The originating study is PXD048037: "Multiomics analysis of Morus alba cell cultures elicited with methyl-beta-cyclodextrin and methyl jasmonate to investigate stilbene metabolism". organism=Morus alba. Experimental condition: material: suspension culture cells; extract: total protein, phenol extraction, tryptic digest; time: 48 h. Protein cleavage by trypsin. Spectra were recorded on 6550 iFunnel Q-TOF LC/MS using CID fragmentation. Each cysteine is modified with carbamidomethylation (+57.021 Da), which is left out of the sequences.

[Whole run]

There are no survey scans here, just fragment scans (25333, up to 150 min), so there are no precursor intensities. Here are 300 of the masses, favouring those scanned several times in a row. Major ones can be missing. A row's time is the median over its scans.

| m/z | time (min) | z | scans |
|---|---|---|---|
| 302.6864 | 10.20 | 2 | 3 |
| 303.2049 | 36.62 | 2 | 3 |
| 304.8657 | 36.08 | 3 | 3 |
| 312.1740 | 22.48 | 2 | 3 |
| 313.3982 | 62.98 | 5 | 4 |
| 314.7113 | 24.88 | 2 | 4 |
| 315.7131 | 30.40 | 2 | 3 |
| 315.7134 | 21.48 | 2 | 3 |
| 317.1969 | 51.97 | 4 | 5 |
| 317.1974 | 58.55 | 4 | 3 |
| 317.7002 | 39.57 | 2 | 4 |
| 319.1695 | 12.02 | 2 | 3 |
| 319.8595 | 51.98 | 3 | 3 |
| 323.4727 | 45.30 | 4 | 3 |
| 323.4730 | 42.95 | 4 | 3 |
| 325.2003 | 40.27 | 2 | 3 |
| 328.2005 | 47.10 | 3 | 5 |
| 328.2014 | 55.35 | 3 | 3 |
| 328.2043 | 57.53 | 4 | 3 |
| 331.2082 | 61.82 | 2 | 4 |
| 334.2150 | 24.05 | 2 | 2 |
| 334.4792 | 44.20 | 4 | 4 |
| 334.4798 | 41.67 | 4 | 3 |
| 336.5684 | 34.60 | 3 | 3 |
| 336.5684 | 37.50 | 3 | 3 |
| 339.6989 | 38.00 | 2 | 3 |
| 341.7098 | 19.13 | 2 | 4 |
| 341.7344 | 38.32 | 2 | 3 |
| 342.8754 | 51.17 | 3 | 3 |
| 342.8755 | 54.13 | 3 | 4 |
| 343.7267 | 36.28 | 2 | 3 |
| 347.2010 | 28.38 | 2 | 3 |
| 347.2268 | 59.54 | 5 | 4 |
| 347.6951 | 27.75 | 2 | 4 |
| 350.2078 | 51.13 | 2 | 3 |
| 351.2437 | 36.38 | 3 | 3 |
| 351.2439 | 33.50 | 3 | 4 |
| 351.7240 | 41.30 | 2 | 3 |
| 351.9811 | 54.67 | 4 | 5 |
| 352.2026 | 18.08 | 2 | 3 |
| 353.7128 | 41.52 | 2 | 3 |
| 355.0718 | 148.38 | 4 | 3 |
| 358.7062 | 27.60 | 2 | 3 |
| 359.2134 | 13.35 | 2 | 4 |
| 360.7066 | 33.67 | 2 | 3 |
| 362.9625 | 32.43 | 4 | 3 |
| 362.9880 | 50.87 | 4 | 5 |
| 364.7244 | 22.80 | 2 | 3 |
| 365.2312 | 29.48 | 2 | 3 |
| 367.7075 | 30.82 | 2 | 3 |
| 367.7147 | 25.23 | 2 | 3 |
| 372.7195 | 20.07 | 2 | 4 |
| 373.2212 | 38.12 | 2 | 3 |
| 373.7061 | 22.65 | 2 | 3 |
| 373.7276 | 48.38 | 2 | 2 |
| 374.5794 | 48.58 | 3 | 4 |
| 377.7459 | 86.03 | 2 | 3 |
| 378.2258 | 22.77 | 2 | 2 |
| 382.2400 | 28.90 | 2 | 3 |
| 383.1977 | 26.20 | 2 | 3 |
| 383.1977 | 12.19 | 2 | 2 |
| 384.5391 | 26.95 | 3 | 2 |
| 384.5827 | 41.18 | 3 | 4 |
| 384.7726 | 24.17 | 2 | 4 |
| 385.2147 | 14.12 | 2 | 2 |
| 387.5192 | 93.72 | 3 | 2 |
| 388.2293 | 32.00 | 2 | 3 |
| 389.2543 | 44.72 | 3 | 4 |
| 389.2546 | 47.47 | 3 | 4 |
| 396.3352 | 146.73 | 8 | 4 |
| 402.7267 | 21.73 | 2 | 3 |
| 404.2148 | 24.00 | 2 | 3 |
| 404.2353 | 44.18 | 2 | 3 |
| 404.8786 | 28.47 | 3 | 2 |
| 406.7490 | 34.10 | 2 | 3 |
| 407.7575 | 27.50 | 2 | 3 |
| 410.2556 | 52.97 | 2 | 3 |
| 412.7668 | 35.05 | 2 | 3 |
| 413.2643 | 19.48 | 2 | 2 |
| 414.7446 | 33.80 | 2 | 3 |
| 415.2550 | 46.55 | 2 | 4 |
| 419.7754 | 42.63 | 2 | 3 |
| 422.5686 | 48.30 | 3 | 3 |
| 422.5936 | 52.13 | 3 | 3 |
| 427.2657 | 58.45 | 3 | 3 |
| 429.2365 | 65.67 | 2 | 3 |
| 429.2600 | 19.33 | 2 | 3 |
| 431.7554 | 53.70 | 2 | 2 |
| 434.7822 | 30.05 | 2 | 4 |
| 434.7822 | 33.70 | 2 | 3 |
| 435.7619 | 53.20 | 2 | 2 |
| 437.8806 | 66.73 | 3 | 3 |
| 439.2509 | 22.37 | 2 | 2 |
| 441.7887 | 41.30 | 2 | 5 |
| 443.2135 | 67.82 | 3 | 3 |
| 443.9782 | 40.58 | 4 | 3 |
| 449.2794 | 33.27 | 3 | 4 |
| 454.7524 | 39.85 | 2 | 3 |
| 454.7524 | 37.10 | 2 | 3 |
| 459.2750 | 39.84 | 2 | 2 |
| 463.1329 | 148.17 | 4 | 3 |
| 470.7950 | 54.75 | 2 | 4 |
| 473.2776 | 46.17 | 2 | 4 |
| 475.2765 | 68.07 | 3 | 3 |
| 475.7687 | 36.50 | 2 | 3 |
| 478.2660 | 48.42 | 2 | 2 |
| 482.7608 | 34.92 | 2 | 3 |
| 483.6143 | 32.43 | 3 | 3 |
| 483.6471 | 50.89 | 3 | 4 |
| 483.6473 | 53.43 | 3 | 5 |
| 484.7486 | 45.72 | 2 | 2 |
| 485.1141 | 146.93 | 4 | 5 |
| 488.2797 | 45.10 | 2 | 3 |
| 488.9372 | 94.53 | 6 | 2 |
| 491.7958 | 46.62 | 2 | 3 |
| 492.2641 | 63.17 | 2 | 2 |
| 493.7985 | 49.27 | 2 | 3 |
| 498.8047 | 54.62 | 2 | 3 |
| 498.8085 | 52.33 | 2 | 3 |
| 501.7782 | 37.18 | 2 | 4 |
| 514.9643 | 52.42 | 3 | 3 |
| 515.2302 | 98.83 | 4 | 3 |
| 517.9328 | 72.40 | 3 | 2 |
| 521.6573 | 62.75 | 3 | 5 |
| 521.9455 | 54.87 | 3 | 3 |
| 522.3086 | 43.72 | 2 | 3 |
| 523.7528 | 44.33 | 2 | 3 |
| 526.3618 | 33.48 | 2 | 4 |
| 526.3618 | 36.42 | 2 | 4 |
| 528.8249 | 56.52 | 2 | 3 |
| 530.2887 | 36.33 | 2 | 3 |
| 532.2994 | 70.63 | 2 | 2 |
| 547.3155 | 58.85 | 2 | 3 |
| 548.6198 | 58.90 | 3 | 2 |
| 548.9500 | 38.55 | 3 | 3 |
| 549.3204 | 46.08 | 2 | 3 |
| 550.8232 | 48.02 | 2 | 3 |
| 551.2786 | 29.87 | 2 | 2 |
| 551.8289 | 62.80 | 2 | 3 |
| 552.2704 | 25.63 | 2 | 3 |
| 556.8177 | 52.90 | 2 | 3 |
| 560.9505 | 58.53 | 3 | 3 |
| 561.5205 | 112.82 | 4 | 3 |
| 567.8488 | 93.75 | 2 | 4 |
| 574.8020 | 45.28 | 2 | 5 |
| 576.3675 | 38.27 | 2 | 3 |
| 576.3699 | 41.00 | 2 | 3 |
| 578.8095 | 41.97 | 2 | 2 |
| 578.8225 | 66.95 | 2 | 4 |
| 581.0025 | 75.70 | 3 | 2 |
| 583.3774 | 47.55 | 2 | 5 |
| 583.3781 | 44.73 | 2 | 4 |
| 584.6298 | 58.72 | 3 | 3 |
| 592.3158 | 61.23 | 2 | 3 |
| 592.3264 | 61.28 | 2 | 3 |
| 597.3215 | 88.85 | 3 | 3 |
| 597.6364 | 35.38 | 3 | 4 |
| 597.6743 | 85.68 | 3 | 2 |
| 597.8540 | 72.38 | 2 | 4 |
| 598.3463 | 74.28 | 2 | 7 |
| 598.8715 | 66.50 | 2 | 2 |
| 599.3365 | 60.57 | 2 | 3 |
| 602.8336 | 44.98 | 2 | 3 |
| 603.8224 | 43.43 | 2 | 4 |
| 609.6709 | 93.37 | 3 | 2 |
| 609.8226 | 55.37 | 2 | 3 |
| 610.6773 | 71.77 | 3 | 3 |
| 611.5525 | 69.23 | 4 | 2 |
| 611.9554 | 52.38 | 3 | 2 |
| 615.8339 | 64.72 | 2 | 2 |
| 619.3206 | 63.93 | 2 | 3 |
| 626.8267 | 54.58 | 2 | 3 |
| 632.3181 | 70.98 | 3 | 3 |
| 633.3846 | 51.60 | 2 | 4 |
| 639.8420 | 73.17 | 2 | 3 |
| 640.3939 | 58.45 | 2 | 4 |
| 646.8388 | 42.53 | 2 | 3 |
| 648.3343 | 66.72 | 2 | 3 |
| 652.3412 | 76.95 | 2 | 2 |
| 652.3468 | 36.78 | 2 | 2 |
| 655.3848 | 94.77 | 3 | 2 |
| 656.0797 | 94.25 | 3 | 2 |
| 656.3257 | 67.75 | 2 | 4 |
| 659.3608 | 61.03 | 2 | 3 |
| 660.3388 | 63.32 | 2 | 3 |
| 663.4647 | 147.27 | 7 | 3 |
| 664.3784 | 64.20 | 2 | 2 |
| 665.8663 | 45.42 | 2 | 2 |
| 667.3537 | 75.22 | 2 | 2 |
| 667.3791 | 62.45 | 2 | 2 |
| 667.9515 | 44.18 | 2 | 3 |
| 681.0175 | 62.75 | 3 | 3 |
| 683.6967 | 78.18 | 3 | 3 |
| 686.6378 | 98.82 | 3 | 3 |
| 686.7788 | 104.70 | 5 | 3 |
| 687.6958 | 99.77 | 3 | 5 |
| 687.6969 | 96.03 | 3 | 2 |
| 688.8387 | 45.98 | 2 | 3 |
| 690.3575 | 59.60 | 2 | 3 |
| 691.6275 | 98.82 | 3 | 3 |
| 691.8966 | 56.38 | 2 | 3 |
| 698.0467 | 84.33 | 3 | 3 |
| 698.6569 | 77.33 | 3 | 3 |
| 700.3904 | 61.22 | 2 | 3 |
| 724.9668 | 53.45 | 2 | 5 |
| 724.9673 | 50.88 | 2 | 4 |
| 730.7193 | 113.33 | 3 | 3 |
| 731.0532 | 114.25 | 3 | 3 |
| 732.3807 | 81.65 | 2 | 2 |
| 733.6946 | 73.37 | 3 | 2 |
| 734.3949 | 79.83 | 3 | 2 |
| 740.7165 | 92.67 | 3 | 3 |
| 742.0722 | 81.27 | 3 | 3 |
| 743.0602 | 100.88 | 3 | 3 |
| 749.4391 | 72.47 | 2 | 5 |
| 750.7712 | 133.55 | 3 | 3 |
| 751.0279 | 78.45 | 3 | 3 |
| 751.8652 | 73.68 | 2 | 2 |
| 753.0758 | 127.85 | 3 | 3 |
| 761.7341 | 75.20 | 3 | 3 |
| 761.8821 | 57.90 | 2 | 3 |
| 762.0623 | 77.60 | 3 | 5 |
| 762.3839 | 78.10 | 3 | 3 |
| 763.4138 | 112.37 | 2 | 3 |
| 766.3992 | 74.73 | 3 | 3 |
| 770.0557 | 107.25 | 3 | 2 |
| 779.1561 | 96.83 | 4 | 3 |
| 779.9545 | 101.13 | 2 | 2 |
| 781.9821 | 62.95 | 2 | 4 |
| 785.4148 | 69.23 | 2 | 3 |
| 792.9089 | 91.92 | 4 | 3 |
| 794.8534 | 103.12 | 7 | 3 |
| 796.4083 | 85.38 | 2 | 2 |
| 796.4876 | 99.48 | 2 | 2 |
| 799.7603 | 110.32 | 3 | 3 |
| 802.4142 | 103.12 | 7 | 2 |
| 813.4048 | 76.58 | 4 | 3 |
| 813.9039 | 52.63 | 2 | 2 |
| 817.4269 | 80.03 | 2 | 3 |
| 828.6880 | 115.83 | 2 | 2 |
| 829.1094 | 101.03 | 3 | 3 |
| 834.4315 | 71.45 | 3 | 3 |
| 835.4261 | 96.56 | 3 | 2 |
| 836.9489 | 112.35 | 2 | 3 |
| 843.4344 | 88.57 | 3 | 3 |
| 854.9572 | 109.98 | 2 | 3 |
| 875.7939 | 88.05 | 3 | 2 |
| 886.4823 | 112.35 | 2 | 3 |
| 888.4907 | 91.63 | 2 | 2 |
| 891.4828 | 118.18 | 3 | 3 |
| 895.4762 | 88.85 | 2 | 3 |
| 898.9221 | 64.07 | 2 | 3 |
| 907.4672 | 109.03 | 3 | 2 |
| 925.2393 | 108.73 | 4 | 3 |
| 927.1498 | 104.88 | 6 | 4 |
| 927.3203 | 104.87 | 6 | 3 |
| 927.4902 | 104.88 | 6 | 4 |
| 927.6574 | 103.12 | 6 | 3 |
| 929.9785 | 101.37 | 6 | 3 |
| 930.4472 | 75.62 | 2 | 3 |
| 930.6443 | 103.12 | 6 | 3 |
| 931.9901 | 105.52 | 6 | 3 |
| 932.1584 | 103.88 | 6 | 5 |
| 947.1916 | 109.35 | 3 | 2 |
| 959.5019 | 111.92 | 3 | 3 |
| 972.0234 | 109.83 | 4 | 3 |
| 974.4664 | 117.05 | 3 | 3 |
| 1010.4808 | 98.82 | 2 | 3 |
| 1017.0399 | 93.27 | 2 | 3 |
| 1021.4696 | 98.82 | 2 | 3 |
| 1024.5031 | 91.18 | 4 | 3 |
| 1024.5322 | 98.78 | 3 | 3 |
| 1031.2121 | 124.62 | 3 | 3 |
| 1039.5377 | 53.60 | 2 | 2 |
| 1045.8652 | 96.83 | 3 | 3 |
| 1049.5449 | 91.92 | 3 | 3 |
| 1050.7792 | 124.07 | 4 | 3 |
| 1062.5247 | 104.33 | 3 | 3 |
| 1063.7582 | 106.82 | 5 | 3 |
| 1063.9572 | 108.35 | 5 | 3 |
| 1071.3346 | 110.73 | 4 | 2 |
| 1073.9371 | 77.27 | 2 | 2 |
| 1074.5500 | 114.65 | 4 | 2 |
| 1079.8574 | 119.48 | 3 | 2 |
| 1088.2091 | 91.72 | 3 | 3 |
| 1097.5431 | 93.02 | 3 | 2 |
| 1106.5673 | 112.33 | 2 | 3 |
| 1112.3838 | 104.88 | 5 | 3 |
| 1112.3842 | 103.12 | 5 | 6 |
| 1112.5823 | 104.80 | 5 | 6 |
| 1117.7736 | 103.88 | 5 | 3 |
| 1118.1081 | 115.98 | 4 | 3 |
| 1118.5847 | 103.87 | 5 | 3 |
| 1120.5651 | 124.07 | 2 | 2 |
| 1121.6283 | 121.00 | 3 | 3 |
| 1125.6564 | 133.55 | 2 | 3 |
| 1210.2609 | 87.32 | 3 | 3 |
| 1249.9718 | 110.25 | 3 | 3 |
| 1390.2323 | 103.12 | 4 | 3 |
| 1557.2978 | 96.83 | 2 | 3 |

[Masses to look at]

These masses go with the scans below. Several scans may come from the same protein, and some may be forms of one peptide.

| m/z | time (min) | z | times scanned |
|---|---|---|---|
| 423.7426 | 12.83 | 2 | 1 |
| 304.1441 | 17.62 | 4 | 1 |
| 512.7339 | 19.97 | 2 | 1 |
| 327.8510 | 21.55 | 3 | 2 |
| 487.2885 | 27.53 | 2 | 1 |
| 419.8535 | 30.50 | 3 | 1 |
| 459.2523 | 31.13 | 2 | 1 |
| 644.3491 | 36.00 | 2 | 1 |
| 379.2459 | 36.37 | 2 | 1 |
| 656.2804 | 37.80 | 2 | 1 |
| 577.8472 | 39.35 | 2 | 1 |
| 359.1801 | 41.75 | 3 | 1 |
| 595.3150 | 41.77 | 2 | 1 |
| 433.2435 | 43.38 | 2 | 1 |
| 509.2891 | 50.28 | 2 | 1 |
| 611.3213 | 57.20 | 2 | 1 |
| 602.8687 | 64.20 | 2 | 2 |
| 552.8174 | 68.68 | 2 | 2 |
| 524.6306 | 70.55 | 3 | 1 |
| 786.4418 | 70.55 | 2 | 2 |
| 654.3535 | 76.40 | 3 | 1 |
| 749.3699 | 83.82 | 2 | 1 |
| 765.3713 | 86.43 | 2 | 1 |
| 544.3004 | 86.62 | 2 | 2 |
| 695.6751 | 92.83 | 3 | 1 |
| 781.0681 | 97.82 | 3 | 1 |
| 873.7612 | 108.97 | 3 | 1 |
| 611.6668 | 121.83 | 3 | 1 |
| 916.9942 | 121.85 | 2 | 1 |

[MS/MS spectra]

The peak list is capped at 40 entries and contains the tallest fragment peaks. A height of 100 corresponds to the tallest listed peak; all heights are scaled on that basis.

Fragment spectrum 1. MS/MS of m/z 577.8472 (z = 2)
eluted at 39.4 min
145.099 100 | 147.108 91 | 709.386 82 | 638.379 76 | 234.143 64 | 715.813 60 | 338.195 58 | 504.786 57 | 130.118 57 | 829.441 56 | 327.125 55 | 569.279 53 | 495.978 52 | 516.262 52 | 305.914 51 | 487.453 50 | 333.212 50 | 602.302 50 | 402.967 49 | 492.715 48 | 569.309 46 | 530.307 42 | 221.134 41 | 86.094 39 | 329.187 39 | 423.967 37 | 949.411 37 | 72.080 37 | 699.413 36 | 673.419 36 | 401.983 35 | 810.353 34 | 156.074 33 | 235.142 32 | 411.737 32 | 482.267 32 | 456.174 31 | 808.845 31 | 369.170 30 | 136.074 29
Ranking:
- RIPDNIIVSK - 98%
Source protein: DNA repair RAD52-like protein (L484_004699, W9SHJ2, Morus notabilis)
Peak labels: imm(V) at 72.080, imm(L/I) at 86.094, y2 at 234.143, int PDN at 327.125, y3 at 333.212, b7²⁺ at 411.737, b4 at 482.267, b9²⁺ at 504.786, y6 at 673.419, b6 at 709.386

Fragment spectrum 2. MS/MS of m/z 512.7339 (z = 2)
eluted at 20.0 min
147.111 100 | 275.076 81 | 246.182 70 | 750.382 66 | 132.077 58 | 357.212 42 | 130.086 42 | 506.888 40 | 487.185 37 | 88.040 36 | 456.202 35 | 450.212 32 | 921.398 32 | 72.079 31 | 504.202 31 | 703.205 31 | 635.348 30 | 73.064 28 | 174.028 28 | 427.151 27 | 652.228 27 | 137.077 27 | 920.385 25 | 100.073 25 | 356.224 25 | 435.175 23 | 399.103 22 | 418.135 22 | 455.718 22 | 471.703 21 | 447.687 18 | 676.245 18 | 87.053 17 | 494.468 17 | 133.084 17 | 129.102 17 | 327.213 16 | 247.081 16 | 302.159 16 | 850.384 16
Ranking:
- NCDNFQVK - 90%
Source protein: Aconitate hydratase (L484_001993, W9RLC6, Morus notabilis)
Peak labels: imm(V) at 72.079, imm(D) at 88.040, y1-H2O at 129.102, y1-NH3 at 130.086, y1 at 147.111, y2 at 246.182, a2 at 247.081, b2 at 275.076, y3-NH3 at 357.212, y5 at 635.348, y6 at 750.382

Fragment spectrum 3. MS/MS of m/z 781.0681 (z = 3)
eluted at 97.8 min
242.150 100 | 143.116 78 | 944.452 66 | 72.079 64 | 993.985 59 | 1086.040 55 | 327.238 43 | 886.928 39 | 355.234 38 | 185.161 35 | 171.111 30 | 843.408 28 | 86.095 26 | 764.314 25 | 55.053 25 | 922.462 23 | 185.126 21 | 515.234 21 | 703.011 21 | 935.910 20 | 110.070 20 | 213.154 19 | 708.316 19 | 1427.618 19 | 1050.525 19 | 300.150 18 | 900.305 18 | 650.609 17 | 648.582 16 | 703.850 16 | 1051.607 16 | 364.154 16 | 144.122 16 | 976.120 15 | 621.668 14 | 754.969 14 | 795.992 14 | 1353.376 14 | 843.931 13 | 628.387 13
Ranking:
- AVALVDSFNYTDHYLSSILGR - 90%
Source protein: Acyl-coenzyme A oxidase (L484_024072, W9RQ03, Morus notabilis)
Peak labels: imm(V) at 72.079, imm(L/I) at 86.095, imm(H) at 110.070, a2 at 143.116, b2 at 171.111, b3 at 242.150, a4 at 327.238, b4 at 355.234, y12-H2O²⁺ at 703.850, y14²⁺ at 843.408, y15²⁺ at 886.928, y16²⁺ at 944.452, y17²⁺ at 993.985, y18²⁺ at 1050.525, y19²⁺ at 1086.040

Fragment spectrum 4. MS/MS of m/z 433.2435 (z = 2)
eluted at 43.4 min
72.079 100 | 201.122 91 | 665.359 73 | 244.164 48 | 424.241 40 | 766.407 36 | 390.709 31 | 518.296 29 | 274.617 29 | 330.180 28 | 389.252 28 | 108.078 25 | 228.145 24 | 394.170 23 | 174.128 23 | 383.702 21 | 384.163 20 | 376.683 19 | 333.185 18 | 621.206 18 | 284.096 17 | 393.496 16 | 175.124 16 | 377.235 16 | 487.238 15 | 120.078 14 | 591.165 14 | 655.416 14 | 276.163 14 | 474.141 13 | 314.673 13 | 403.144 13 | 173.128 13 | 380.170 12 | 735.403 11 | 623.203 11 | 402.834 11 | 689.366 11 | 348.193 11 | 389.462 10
Ranking:
- VTFELTR - 95%
Source protein: Agmatine coumaroyltransferase (L484_021032, W9QTK2, Morus notabilis)
Peak labels: imm(V) at 72.079, imm(F) at 120.078, a2 at 173.128, b2 at 201.122, y2 at 276.163, b3-H2O at 330.180, y5²⁺ at 333.185, b3 at 348.193, y6²⁺ at 383.702, y3 at 389.252, p-H2O²⁺ at 424.241, y4 at 518.296, y5 at 665.359, y6 at 766.407

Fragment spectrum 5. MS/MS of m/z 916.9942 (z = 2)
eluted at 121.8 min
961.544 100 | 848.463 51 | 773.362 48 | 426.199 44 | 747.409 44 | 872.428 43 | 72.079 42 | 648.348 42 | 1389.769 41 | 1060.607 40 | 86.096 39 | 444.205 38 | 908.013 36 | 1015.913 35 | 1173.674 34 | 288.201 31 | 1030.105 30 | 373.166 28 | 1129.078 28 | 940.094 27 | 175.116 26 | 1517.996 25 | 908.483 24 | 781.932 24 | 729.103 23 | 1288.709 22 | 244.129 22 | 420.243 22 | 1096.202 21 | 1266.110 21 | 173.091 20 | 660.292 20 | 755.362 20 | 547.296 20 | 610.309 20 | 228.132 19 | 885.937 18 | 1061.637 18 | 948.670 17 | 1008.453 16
Ranking:
- DGVTATDLVLTVTQMLR - 99%
Source protein: Aconitate hydratase (L484_001993, W9RLC6, Morus notabilis) (or a close relative)
Peak labels: imm(V) at 72.079, imm(L/I) at 86.096, int TA at 173.091, y1 at 175.116, a3 at 244.129, y2 at 288.201, b4 at 373.166, b5-H2O at 426.199, b5 at 444.205, y4 at 547.296, y5 at 648.348, b7 at 660.292, y6 at 747.409, b8-H2O at 755.362, b8 at 773.362, y7 at 848.463, b9 at 872.428, p-NH3²⁺ at 908.483, y8 at 961.544, y9 at 1060.607, y10 at 1173.674, y11 at 1288.709, y12 at 1389.769

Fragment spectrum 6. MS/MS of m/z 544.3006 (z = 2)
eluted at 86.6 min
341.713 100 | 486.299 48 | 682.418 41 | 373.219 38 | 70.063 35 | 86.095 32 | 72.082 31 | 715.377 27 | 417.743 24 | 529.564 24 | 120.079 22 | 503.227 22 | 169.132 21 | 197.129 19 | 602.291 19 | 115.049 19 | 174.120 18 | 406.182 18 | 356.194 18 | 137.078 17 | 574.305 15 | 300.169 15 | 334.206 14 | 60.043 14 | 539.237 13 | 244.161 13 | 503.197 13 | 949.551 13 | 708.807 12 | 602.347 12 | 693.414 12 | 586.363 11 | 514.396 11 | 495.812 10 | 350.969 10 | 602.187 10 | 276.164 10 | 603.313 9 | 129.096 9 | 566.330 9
Ranking:
- (pyro)-QFFPVLPTR - 99%
Source protein: DUF642 domain-containing protein (L484_003208, W9RT32, Morus notabilis)
Peak labels: imm(P) at 70.063, imm(V) at 72.082, imm(L/I) at 86.095, imm(F) at 120.079, int PV-CO at 169.132, int PV at 197.129, y2 at 276.164, y6²⁺ at 341.713, y3-NH3 at 356.194, y3 at 373.219, y4 at 486.299, b4 at 503.227, b5 at 602.291, y6 at 682.418, b6 at 715.377

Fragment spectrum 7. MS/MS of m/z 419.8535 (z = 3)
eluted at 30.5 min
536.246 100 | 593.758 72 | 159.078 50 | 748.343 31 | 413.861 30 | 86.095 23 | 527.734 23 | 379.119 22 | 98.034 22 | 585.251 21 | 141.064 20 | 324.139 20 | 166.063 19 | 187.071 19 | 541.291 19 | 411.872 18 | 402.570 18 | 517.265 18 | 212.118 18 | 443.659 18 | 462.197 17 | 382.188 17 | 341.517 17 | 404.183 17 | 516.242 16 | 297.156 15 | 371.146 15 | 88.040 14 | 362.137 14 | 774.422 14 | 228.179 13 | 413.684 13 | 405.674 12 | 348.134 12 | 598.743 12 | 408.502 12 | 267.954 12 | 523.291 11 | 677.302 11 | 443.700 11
Ranking:
- ADWHACLDNR - 99%
Source protein: a variant or close relative of Aconitate hydratase (L484_001993, W9RLC6, Morus notabilis)
Peak labels: imm(L/I) at 86.095, imm(D) at 88.040, a2 at 159.078, b2 at 187.071, b6-H2O²⁺ at 362.137, b6²⁺ at 371.146, y3 at 404.183, y4 at 517.265, y8-NH3²⁺ at 527.734, y8²⁺ at 536.246, y9-NH3²⁺ at 585.251, y9²⁺ at 593.758, y5 at 677.302, y6 at 748.343

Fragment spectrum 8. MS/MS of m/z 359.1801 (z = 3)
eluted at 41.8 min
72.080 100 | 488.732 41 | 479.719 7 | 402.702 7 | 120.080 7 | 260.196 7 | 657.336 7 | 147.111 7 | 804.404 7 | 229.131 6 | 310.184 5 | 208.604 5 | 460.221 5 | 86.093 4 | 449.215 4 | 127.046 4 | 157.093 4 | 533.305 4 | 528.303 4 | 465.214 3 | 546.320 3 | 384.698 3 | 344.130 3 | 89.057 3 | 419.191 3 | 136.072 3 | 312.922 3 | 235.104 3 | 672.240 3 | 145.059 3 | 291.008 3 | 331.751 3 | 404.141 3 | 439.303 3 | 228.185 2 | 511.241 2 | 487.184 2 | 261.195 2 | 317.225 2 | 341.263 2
Ranking:
- VGDFEMHLK - 99%
Source protein: Lipoyl-binding domain-containing protein (L484_012276, W9QJ96, Morus notabilis)
Peak labels: imm(V) at 72.080, imm(F) at 120.080, y1 at 147.111, y2 at 260.196, y6²⁺ at 402.702, b4 at 419.191, y7²⁺ at 460.221, b8²⁺ at 465.214, y8-H2O²⁺ at 479.719, y8²⁺ at 488.732, y4 at 528.303, y5 at 657.336, y6 at 804.404

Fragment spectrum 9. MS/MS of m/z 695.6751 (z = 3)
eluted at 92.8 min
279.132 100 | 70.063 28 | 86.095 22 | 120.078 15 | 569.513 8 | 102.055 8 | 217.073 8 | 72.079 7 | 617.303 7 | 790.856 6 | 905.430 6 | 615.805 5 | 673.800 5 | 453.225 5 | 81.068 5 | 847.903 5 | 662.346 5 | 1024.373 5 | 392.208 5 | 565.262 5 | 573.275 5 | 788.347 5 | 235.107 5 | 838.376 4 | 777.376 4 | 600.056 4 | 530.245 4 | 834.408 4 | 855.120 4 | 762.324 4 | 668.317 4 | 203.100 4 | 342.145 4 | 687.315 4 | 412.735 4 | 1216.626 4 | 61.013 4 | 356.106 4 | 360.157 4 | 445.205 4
Ranking:
- FDTEVELAYFNHGGILPY - 50%
- something else - 50%
Source protein: Aconitate hydratase (L484_001993, W9RLC6, Morus notabilis), if the peptide is right
Peak labels: imm(P) at 70.063, imm(V) at 72.079, imm(L/I) at 86.095, imm(E) at 102.055, imm(F) at 120.078, a2 at 235.107, y2 at 279.132, b14²⁺ at 790.856, b15-H2O²⁺ at 838.376, b8 at 905.430

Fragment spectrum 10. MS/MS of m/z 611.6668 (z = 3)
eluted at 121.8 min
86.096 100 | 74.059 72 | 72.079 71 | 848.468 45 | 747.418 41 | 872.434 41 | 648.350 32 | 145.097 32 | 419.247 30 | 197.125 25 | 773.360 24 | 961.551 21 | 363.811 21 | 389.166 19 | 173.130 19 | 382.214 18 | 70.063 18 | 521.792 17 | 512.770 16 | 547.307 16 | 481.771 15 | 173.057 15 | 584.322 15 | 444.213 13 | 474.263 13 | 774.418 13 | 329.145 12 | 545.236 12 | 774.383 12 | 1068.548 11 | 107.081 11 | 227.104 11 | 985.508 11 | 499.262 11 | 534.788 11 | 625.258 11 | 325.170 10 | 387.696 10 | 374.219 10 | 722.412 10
The same neutral mass as scan 5, in a different charge state and at about the same time. Recurring here: scan 5's b5, b8, b9, y4, y5, y6, y7 and y8.
Ranking:
- DGVTATDLVLTVTQMLR - 99%
Source protein: Aconitate hydratase (L484_001993, W9RLC6, Morus notabilis) (or a close relative)
Peak labels: imm(V) at 72.079, imm(T) at 74.059, imm(L/I) at 86.096, b2 at 173.057, y6²⁺ at 374.219, int TATD at 389.166, y3 at 419.247, b5 at 444.213, y4 at 547.307, y5 at 648.350, y13-NH3²⁺ at 722.412, y6 at 747.418, b8 at 773.360, y7 at 848.468, b9 at 872.434, y8 at 961.551, b10 at 985.508, b11-H2O at 1068.548

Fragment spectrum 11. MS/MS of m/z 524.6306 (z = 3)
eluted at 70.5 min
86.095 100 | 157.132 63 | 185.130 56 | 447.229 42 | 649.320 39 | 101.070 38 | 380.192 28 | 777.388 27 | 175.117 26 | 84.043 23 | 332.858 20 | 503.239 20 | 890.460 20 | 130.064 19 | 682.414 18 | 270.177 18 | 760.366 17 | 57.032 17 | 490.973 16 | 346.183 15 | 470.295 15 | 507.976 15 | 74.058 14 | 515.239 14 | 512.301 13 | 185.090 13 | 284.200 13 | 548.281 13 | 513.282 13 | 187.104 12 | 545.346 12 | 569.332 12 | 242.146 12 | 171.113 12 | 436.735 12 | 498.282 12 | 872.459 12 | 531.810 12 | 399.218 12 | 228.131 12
Ranking:
- ALLDVGLIQTTTGNR - 99%
Source protein: 60S ribosomal protein L5 (L484_020380, W9RF78, Morus notabilis)
Peak labels: imm(Q-NH3) at 84.043, imm(L/I) at 86.095, imm(Q) at 101.070, a2 at 157.132, int GL at 171.113, y1 at 175.117, b2 at 185.130, y3 at 346.183, y7-H2O²⁺ at 380.192, y8-H2O²⁺ at 436.735, y4 at 447.229, b5 at 512.301, y5 at 548.281, b6 at 569.332, y6 at 649.320, b7 at 682.414, y7-NH3 at 760.366, y7 at 777.388, y8-H2O at 872.459, y8 at 890.460

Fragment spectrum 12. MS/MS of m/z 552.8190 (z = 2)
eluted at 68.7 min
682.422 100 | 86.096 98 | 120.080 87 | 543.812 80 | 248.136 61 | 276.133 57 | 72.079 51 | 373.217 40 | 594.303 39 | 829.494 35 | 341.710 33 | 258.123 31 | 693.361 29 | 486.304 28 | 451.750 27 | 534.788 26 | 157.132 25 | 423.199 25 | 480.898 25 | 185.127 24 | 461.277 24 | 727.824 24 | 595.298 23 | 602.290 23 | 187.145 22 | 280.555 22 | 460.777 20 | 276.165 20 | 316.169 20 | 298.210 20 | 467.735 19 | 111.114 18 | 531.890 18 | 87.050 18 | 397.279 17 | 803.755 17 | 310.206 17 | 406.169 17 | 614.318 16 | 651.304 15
Against scan 6, this peptide measures about 17.04 Da heavier. Shared peaks include that scan's y2, y3, y4, y6 and y6²⁺.
Ranking:
- QFFPVLPTR - 90%
Source protein: DUF642 domain-containing protein (L484_003208, W9RT32, Morus notabilis)
Peak labels: imm(V) at 72.079, imm(L/I) at 86.096, imm(F) at 120.080, a2 at 248.136, b2-H2O at 258.123, b2 at 276.133, y2 at 276.165, y6²⁺ at 341.710, y3 at 373.217, b3-NH3 at 406.169, b3 at 423.199, y4 at 486.304, p-H2O²⁺ at 543.812, b5-NH3 at 602.290, y6 at 682.422, y7 at 829.494

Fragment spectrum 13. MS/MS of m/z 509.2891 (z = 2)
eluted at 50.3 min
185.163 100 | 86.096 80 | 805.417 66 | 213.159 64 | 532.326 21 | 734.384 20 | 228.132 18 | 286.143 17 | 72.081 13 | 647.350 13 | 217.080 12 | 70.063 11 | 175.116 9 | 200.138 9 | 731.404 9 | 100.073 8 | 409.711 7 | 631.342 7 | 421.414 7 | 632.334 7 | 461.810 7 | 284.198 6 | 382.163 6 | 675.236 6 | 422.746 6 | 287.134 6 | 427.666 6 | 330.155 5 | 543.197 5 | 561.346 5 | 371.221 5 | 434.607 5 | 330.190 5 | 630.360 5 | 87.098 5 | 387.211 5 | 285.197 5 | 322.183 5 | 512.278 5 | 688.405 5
Ranking:
- LVASDPIFR - 99%
Source protein: Acyl-coenzyme A oxidase (L484_024072, W9RQ03, Morus notabilis)
Peak labels: imm(P) at 70.063, imm(V) at 72.081, imm(L/I) at 86.096, imm(L/I) M+1 at 87.098, y1 at 175.116, a2 at 185.163, b2 at 213.159, b3 at 284.198, y2 at 322.183, b4 at 371.221, y4 at 532.326, y5 at 647.350, y6 at 734.384, y7 at 805.417

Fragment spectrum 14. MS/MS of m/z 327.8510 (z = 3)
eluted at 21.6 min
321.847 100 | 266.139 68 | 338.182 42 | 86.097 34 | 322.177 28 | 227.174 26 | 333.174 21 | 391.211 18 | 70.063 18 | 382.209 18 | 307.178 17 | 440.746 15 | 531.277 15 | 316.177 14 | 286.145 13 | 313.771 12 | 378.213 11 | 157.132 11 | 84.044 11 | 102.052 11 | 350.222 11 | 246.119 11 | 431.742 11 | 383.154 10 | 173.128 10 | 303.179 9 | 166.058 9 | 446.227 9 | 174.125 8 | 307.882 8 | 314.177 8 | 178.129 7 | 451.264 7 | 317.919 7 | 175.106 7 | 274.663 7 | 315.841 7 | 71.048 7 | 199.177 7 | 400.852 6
Ranking:
- TVHIPTGEK - 99%
Source protein: Aconitate hydratase (L484_001993, W9RLC6, Morus notabilis)
Peak labels: imm(P) at 70.063, imm(E-H2O) at 84.044, imm(L/I) at 86.097, a2 at 173.128, y5²⁺ at 266.139, b5²⁺ at 274.663, b6-H2O²⁺ at 316.177, p-H2O³⁺ at 321.847, p-NH3³⁺ at 322.177, y3 at 333.174, b3 at 338.182, y7-H2O²⁺ at 382.209, y7²⁺ at 391.211, y8-H2O²⁺ at 431.742, y8²⁺ at 440.746, b4 at 451.264, y5 at 531.277

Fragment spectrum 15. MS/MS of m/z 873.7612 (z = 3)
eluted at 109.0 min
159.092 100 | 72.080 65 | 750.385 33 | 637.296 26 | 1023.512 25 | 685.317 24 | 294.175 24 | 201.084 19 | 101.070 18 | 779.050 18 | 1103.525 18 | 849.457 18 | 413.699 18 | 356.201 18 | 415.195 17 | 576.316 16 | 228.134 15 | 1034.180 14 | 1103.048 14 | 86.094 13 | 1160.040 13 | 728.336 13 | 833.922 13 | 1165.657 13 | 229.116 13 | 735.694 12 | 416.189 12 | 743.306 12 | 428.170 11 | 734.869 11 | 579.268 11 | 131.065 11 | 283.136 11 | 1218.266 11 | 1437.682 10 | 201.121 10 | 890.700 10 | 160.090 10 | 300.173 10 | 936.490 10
Ranking:
- DIWPSNEEVAEVVQSSVLPDMFK - 90%
Source protein: a variant or close relative of Aconitate hydratase (L484_001993, W9RLC6, Morus notabilis)
Peak labels: imm(V) at 72.080, imm(L/I) at 86.094, imm(Q) at 101.070, imm(W) at 159.092, int AE at 201.084, a2 at 201.121, int VQ at 228.134, b2 at 229.116, b3 at 415.195, y5 at 637.296, y20³⁺ at 735.694, y6 at 750.385, y7 at 849.457, y8 at 936.490, y9 at 1023.512, y20²⁺ at 1103.048

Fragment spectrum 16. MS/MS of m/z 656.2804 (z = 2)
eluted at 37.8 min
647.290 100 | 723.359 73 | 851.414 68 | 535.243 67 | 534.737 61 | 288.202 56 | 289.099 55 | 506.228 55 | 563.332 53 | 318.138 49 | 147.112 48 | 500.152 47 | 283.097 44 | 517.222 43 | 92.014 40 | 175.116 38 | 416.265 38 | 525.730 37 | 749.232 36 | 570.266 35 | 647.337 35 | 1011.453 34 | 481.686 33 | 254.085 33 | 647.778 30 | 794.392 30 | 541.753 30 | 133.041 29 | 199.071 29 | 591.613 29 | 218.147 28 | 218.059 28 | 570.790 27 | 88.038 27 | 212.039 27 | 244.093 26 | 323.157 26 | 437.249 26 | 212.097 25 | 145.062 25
Ranking:
- DGAGCGACFQIR - 99%
Source protein: Expansin-like A1 (L484_014354, W9RTP1, Morus notabilis)
Peak labels: a1 at 88.038, imm(C(cam)) at 133.041, a2 at 145.062, y1 at 175.116, int GC at 218.059, b3 at 244.093, y2 at 288.202, y3 at 416.265, b6-H2O at 500.152, y8²⁺ at 506.228, y9²⁺ at 534.737, y9²⁺ M+1 at 535.243, y4 at 563.332, y10²⁺ at 570.266, p-H2O²⁺ at 647.290, p-NH3²⁺ at 647.778, y5 at 723.359, b8 at 749.232, y6 at 794.392, y7 at 851.414, y8 at 1011.453

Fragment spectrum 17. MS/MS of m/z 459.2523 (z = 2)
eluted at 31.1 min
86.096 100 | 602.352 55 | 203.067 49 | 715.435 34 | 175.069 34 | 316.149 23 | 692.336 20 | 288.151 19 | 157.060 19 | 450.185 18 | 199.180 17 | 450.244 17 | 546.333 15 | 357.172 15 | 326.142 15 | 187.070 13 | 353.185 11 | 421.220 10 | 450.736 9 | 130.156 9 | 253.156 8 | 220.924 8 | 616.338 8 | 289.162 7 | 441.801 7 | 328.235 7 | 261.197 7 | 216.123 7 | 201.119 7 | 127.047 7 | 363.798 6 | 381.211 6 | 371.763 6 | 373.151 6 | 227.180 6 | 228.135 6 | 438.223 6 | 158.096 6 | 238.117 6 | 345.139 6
Ranking:
- SDIGGEVLK - 80%
- something else - 20%
Source protein: Lipoyl-binding domain-containing protein (L484_012276, W9QJ96, Morus notabilis), if the peptide is right
Peak labels: imm(L/I) at 86.096, a2 at 175.069, int GE at 187.070, b2 at 203.067, int IGG at 228.135, a3 at 288.151, b3 at 316.149, p-H2O²⁺ at 450.244, p-NH3²⁺ at 450.736, y6 at 602.352, y7 at 715.435

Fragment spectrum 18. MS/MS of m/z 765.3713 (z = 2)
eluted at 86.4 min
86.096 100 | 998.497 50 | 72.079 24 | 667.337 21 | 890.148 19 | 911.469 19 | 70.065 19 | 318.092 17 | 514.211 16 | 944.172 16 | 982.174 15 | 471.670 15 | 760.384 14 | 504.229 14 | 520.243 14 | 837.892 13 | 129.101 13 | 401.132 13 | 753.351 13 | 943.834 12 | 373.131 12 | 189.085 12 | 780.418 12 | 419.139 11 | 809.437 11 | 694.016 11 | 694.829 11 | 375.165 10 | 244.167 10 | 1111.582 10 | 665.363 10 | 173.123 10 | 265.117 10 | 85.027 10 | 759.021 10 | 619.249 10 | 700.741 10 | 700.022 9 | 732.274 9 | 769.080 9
Ranking:
- SDDTISMIESYLR - 90%
Source protein: a variant or close relative of Aconitate hydratase (L484_001993, W9RLC6, Morus notabilis)
Peak labels: imm(L/I) at 86.096, b3 at 318.092, b4-H2O at 401.132, b4 at 419.139, b5-H2O at 514.211, b6 at 619.249, y5 at 667.337, b7-H2O at 732.274, y6 at 780.418, y7 at 911.469, y8 at 998.497, y9 at 1111.582

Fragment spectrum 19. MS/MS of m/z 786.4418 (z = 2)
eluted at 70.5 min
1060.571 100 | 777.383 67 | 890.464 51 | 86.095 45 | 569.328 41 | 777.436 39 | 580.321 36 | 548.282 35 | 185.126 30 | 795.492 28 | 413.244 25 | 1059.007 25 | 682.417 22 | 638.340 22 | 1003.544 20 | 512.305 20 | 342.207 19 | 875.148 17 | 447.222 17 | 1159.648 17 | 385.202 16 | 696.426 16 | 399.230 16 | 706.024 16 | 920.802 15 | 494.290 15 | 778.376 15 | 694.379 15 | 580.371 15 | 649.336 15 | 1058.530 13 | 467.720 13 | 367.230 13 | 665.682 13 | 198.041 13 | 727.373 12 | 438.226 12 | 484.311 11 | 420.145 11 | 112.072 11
The same neutral mass as scan 11, in a different charge state and at about the same time. Recurring here: scan 11's b2, b5, b6, b7, y4, y5, y7 and y8.
Ranking:
- ALLDVGLIQTTTGNR - 99%
Source protein: 60S ribosomal protein L5 (L484_020380, W9RF78, Morus notabilis)
Peak labels: imm(L/I) at 86.095, b2 at 185.126, b4 at 413.244, y4 at 447.222, a5 at 484.311, b5-H2O at 494.290, b5 at 512.305, y5 at 548.282, b6 at 569.328, y11²⁺ at 580.321, y6 at 649.336, b7 at 682.417, y13²⁺ at 694.379, y7 at 777.383, p-H2O²⁺ at 777.436, b8 at 795.492, y8 at 890.464, y9 at 1003.544, y10 at 1060.571, y11 at 1159.648

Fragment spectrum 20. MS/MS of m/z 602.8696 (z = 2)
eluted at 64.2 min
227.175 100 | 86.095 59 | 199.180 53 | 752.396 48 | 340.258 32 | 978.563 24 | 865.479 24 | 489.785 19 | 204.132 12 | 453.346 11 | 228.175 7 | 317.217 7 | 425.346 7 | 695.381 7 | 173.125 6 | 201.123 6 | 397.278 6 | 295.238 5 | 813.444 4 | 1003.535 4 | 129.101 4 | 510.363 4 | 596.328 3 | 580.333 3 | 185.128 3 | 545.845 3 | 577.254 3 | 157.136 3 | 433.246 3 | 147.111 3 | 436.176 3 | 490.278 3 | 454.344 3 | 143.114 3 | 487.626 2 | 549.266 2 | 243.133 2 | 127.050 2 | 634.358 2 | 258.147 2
Ranking:
- ILIIGGTGYIGK - 99%
Source protein: NmrA-like domain-containing protein (L484_018564, W9QRT5, Morus notabilis)
Peak labels: imm(L/I) at 86.095, y1-H2O at 129.101, y1 at 147.111, a2 at 199.180, y2 at 204.132, b2 at 227.175, y3 at 317.217, b3 at 340.258, a4 at 425.346, y9²⁺ at 433.246, b4 at 453.346, y10²⁺ at 489.785, b5 at 510.363, y7 at 695.381, y8 at 752.396, y9 at 865.479, y10 at 978.563

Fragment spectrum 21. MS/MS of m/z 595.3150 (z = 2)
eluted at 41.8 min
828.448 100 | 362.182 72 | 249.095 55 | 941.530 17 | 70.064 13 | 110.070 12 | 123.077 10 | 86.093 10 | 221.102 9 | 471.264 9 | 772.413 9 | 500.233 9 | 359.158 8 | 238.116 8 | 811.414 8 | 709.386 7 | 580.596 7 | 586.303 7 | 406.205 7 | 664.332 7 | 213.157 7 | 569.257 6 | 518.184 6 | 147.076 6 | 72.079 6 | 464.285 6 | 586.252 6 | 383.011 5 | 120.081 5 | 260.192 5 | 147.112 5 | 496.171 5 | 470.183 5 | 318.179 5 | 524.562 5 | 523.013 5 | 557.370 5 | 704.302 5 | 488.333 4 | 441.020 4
Ranking:
- (pyro)-QHIPEDQVLK - 90%
Source protein: NmrA-like domain-containing protein (L484_018564, W9QRT5, Morus notabilis)
Peak labels: imm(P) at 70.064, imm(V) at 72.079, imm(H) at 110.070, y1 at 147.112, int VL at 213.157, a2 at 221.102, b2 at 249.095, y2 at 260.192, b3 at 362.182, int PEDQ at 470.183, y8²⁺ at 471.264, int PEDQV at 569.257, p-H2O²⁺ at 586.303, y7-NH3 at 811.414, y7 at 828.448, y8 at 941.530

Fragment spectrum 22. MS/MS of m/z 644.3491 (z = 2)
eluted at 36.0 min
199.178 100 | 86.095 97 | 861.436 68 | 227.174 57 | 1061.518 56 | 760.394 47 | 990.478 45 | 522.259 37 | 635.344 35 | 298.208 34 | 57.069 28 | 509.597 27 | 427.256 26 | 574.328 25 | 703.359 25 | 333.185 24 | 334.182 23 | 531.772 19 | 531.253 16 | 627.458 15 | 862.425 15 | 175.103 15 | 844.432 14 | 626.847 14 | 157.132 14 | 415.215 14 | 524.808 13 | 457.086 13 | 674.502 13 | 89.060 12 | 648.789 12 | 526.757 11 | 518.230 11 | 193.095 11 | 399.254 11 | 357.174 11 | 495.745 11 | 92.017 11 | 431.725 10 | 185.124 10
Ranking: not identified

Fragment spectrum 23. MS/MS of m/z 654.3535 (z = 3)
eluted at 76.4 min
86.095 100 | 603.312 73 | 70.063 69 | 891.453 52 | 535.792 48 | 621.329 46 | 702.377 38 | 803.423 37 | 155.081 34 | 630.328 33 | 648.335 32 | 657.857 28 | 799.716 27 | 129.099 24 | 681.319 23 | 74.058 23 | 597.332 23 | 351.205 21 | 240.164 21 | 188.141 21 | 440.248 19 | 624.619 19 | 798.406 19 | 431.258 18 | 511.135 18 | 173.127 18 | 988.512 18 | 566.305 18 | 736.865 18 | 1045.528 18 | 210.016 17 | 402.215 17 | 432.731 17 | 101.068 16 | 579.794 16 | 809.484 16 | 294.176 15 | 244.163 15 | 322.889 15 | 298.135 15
Ranking:
- SLDDHLPLPGITVGDIGNK - 90%
Source protein: Acyl-coenzyme A oxidase (L484_024072, W9RQ03, Morus notabilis)
Peak labels: imm(P) at 70.063, imm(T) at 74.058, imm(L/I) at 86.095, int PG at 155.081, a2 at 173.127, b3-H2O at 298.135, y8²⁺ at 402.215, y4 at 431.258, y11²⁺ at 535.792, y6 at 603.312, b12-H2O²⁺ at 621.329, b12²⁺ at 630.328, p-H2O³⁺ at 648.335, b6 at 681.319, y7 at 702.377, y8 at 803.423, b8 at 891.453, b9 at 988.512, b10 at 1045.528

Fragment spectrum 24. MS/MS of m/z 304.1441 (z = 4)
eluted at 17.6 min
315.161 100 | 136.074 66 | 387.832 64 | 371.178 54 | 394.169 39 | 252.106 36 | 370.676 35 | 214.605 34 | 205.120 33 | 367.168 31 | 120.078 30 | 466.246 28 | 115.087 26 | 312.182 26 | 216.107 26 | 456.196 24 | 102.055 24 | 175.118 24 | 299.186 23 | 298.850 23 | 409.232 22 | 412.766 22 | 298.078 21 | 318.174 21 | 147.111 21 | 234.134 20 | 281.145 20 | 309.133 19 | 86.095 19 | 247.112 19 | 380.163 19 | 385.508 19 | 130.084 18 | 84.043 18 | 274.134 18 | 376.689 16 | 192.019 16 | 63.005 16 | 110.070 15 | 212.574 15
Ranking:
- NHGFEYGPHR - 99%
Source protein: DUF642 domain-containing protein (L484_003208, W9RT32, Morus notabilis)
Peak labels: imm(E-H2O) at 84.043, imm(E) at 102.055, imm(H) at 110.070, imm(F) at 120.078, imm(Y) at 136.074, y1 at 175.118, y3²⁺ at 205.120, b2 at 252.106, b3 at 309.133, y2 at 312.182, y5²⁺ at 315.161, y9³⁺ at 367.168, y6-H2O²⁺ at 370.676, b7-H2O²⁺ at 394.169, y3 at 409.232, b4 at 456.196, y4 at 466.246

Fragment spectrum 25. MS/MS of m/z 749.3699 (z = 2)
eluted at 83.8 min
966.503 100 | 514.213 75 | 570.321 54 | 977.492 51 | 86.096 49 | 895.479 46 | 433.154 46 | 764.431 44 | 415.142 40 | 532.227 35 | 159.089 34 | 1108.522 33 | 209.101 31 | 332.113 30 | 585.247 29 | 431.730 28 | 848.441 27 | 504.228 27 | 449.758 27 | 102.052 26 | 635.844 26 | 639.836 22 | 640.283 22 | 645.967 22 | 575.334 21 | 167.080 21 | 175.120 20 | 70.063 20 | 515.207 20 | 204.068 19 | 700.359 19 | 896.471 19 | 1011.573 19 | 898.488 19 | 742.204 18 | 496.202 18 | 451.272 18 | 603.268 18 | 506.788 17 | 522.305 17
Ranking:
- SDETVAMIEAYLR - 99%
Source protein: Aconitate hydratase (L484_001993, W9RLC6, Morus notabilis)
Peak labels: imm(L/I) at 86.096, y1 at 175.120, b3 at 332.113, b4-H2O at 415.142, b4 at 433.154, y3 at 451.272, b5-H2O at 514.213, y4 at 522.305, b5 at 532.227, b6-H2O at 585.247, b6 at 603.268, y11-NH3²⁺ at 639.836, y6 at 764.431, y7 at 895.479, y8 at 966.503
Likely co-fragmented peptide: AHAVHPITALQMEWSLWTR, charge 3, m/z 749.72; its peaks: y4 at 575.334, y6 at 848.441, b9 at 898.488, y7 at 977.492, b10 at 1011.573, y8 at 1108.522

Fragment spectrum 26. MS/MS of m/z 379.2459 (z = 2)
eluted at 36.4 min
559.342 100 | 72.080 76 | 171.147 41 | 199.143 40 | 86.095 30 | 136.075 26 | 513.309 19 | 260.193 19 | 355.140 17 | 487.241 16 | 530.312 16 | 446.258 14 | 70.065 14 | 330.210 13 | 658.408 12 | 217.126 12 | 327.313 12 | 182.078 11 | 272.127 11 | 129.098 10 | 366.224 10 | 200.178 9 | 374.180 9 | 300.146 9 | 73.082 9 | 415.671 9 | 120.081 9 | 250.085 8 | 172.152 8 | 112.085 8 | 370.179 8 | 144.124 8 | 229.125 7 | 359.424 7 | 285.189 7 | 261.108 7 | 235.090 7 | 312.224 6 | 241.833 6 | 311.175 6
Ranking:
- VVIADIK - 50%
- something else - 50%
Source protein: Sex determination protein tasselseed-2 (L484_020447, W9SZN1, Morus notabilis), if the peptide is right
Peak labels: imm(V) at 72.080, imm(V) M+1 at 73.082, imm(L/I) at 86.095, a2 at 171.147, a2 M+1 at 172.152, b2 at 199.143, y2 at 260.193, b3 at 312.224, y4 at 446.258, y5 at 559.342, y6 at 658.408

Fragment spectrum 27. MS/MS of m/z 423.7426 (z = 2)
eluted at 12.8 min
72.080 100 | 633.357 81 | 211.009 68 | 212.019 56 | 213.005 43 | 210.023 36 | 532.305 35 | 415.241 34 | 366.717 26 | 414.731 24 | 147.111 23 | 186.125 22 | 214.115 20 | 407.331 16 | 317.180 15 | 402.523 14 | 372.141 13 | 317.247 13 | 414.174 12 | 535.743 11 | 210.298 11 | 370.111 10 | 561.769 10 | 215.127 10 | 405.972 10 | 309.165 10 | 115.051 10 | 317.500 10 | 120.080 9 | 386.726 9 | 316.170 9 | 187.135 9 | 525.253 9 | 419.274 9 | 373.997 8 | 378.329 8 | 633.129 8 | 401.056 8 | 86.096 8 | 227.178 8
Ranking:
- GGVTNGTLK - 70%
- something else - 30%
Source protein: DUF642 domain-containing protein (L484_003208, W9RT32, Morus notabilis), if the peptide is right
Peak labels: imm(V) at 72.080, imm(L/I) at 86.096, b2 at 115.051, y1 at 147.111, a3 at 186.125, b3 at 214.115, y6²⁺ at 317.180, y7²⁺ at 366.717, p-H2O²⁺ at 414.731, y5 at 532.305, y6 at 633.357

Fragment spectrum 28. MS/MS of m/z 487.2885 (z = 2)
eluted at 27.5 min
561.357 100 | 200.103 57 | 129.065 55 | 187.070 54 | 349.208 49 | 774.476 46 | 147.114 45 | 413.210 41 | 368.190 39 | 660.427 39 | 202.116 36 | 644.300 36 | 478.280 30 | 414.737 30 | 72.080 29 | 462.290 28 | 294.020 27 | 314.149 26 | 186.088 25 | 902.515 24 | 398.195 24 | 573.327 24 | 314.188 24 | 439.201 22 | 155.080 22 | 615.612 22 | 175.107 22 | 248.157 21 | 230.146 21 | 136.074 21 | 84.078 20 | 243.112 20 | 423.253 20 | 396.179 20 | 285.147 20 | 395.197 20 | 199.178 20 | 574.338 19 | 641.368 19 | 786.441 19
Ranking:
- AGANVVLTTK - 99%
Source protein: T-complex protein 1 subunit alpha (L484_021782, W9R3R8, Morus notabilis)
Peak labels: imm(V) at 72.080, b2 at 129.065, y1 at 147.114, int AN at 186.088, b3 at 200.103, y2-H2O at 230.146, y2 at 248.157, b4 at 314.149, y3 at 349.208, b5-H2O at 395.197, b5 at 413.210, y8²⁺ at 423.253, y4 at 462.290, p-H2O²⁺ at 478.280, y5 at 561.357, y6 at 660.427, y7 at 774.476, y9 at 902.515

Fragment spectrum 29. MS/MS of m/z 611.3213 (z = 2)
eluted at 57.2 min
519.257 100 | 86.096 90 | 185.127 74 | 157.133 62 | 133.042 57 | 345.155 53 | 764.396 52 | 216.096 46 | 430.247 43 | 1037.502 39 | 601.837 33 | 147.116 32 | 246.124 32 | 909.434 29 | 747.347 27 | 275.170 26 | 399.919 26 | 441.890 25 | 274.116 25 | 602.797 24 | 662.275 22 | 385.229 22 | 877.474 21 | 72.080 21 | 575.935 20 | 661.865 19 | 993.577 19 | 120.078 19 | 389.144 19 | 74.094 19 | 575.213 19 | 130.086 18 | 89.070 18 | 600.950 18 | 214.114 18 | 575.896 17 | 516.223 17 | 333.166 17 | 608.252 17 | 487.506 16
Ranking:
- IACIDFNLQK - 90%
Source protein: T-complex protein 1 subunit alpha (L484_021782, W9R3R8, Morus notabilis)
Peak labels: imm(L/I) at 86.096, imm(F) at 120.078, y1-NH3 at 130.086, imm(C(cam)) at 133.042, a2 at 157.133, b2 at 185.127, y2 at 275.170, b3 at 345.155, int CID at 389.144, y8²⁺ at 519.257, p-NH3²⁺ at 602.797, y6 at 764.396, y7 at 877.474, y8 at 1037.502

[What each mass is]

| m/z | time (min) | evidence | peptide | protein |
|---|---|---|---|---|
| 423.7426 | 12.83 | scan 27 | GGVTNGTLK (uncertain) | DUF642 domain-containing protein (W9RT32), if the peptide is right |
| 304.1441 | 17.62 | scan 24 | NHGFEYGPHR | DUF642 domain-containing protein (W9RT32) |
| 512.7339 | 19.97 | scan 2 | NCDNFQVK | Aconitate hydratase (W9RLC6) |
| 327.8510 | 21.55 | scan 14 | TVHIPTGEK | Aconitate hydratase (W9RLC6) |
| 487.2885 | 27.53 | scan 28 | AGANVVLTTK | T-complex protein 1 subunit alpha (W9R3R8) |
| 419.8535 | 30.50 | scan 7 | ADWHACLDNR | a variant or close relative of Aconitate hydratase (W9RLC6) |
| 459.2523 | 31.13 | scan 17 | SDIGGEVLK (uncertain) | Lipoyl-binding domain-containing protein (W9QJ96), if the peptide is right |
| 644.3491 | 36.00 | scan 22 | no label | - |
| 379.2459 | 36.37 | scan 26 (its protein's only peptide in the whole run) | VVIADIK (only a guess) | Sex determination protein tasselseed-2 (W9SZN1), if the peptide is right (rests on one peptide) |
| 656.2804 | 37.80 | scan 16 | DGAGCGACFQIR | Expansin-like A1 (W9RTP1) |
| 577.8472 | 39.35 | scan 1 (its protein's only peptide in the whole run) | RIPDNIIVSK | DNA repair RAD52-like protein (W9SHJ2) (rests on one peptide) |
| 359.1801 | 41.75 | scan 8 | VGDFEMHLK | Lipoyl-binding domain-containing protein (W9QJ96) |
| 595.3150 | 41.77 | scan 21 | (pyro)-QHIPEDQVLK | NmrA-like domain-containing protein (W9QRT5) |
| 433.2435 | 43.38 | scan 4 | VTFELTR | Agmatine coumaroyltransferase (W9QTK2) |
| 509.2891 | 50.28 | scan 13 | LVASDPIFR | Acyl-coenzyme A oxidase (W9RQ03) |
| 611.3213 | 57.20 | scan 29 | IACIDFNLQK | T-complex protein 1 subunit alpha (W9R3R8) |
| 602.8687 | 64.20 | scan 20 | ILIIGGTGYIGK | NmrA-like domain-containing protein (W9QRT5) |
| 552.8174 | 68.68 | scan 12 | QFFPVLPTR | DUF642 domain-containing protein (W9RT32) |
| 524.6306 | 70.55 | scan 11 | ALLDVGLIQTTTGNR | 60S ribosomal protein L5 (W9RF78) |
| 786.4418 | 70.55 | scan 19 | ALLDVGLIQTTTGNR | 60S ribosomal protein L5 (W9RF78) |
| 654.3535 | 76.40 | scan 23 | SLDDHLPLPGITVGDIGNK | Acyl-coenzyme A oxidase (W9RQ03) |
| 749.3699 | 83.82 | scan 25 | SDETVAMIEAYLR | Aconitate hydratase (W9RLC6) |
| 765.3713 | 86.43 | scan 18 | SDDTISMIESYLR | a variant or close relative of Aconitate hydratase (W9RLC6) |
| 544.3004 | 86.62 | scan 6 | (pyro)-QFFPVLPTR | DUF642 domain-containing protein (W9RT32) |
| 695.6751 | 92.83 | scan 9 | FDTEVELAYFNHGGILPY (uncertain) | Aconitate hydratase (W9RLC6), if the peptide is right |
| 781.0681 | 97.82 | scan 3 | AVALVDSFNYTDHYLSSILGR | Acyl-coenzyme A oxidase (W9RQ03) |
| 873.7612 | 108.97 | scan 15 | DIWPSNEEVAEVVQSSVLPDMFK | a variant or close relative of Aconitate hydratase (W9RLC6) |
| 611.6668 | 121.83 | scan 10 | DGVTATDLVLTVTQMLR | Aconitate hydratase (W9RLC6) (or a close relative) |
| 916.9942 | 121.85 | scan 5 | DGVTATDLVLTVTQMLR | Aconitate hydratase (W9RLC6) (or a close relative) |

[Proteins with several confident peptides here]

- Scans 2, 5, 7, 10, 14, 15, 18 and 25: 7 peptides of Aconitate hydratase (L484_001993, W9RLC6, Morus notabilis) or of its close relatives. Scan 9 may belong here too.
- Scans 3, 13 and 23: 3 peptides of Acyl-coenzyme A oxidase (L484_024072, W9RQ03, Morus notabilis). These scans cover residues 41-49, 211-229 and 601-621 of its 665 residues.
- Scans 6, 12 and 24: 2 peptides of DUF642 domain-containing protein (L484_003208, W9RT32, Morus notabilis). These scans cover residues 193-201 and 207-216 of its 376 residues. Scan 27 may belong here too.
- Scans 20 and 21: 2 peptides of NmrA-like domain-containing protein (L484_018564, W9QRT5, Morus notabilis). These scans cover residues 109-120 and 343-352 of its 410 residues.
- Scans 28 and 29: 2 peptides of T-complex protein 1 subunit alpha (L484_021782, W9R3R8, Morus notabilis). These scans cover residues 237-246 and 284-293 of its 557 residues.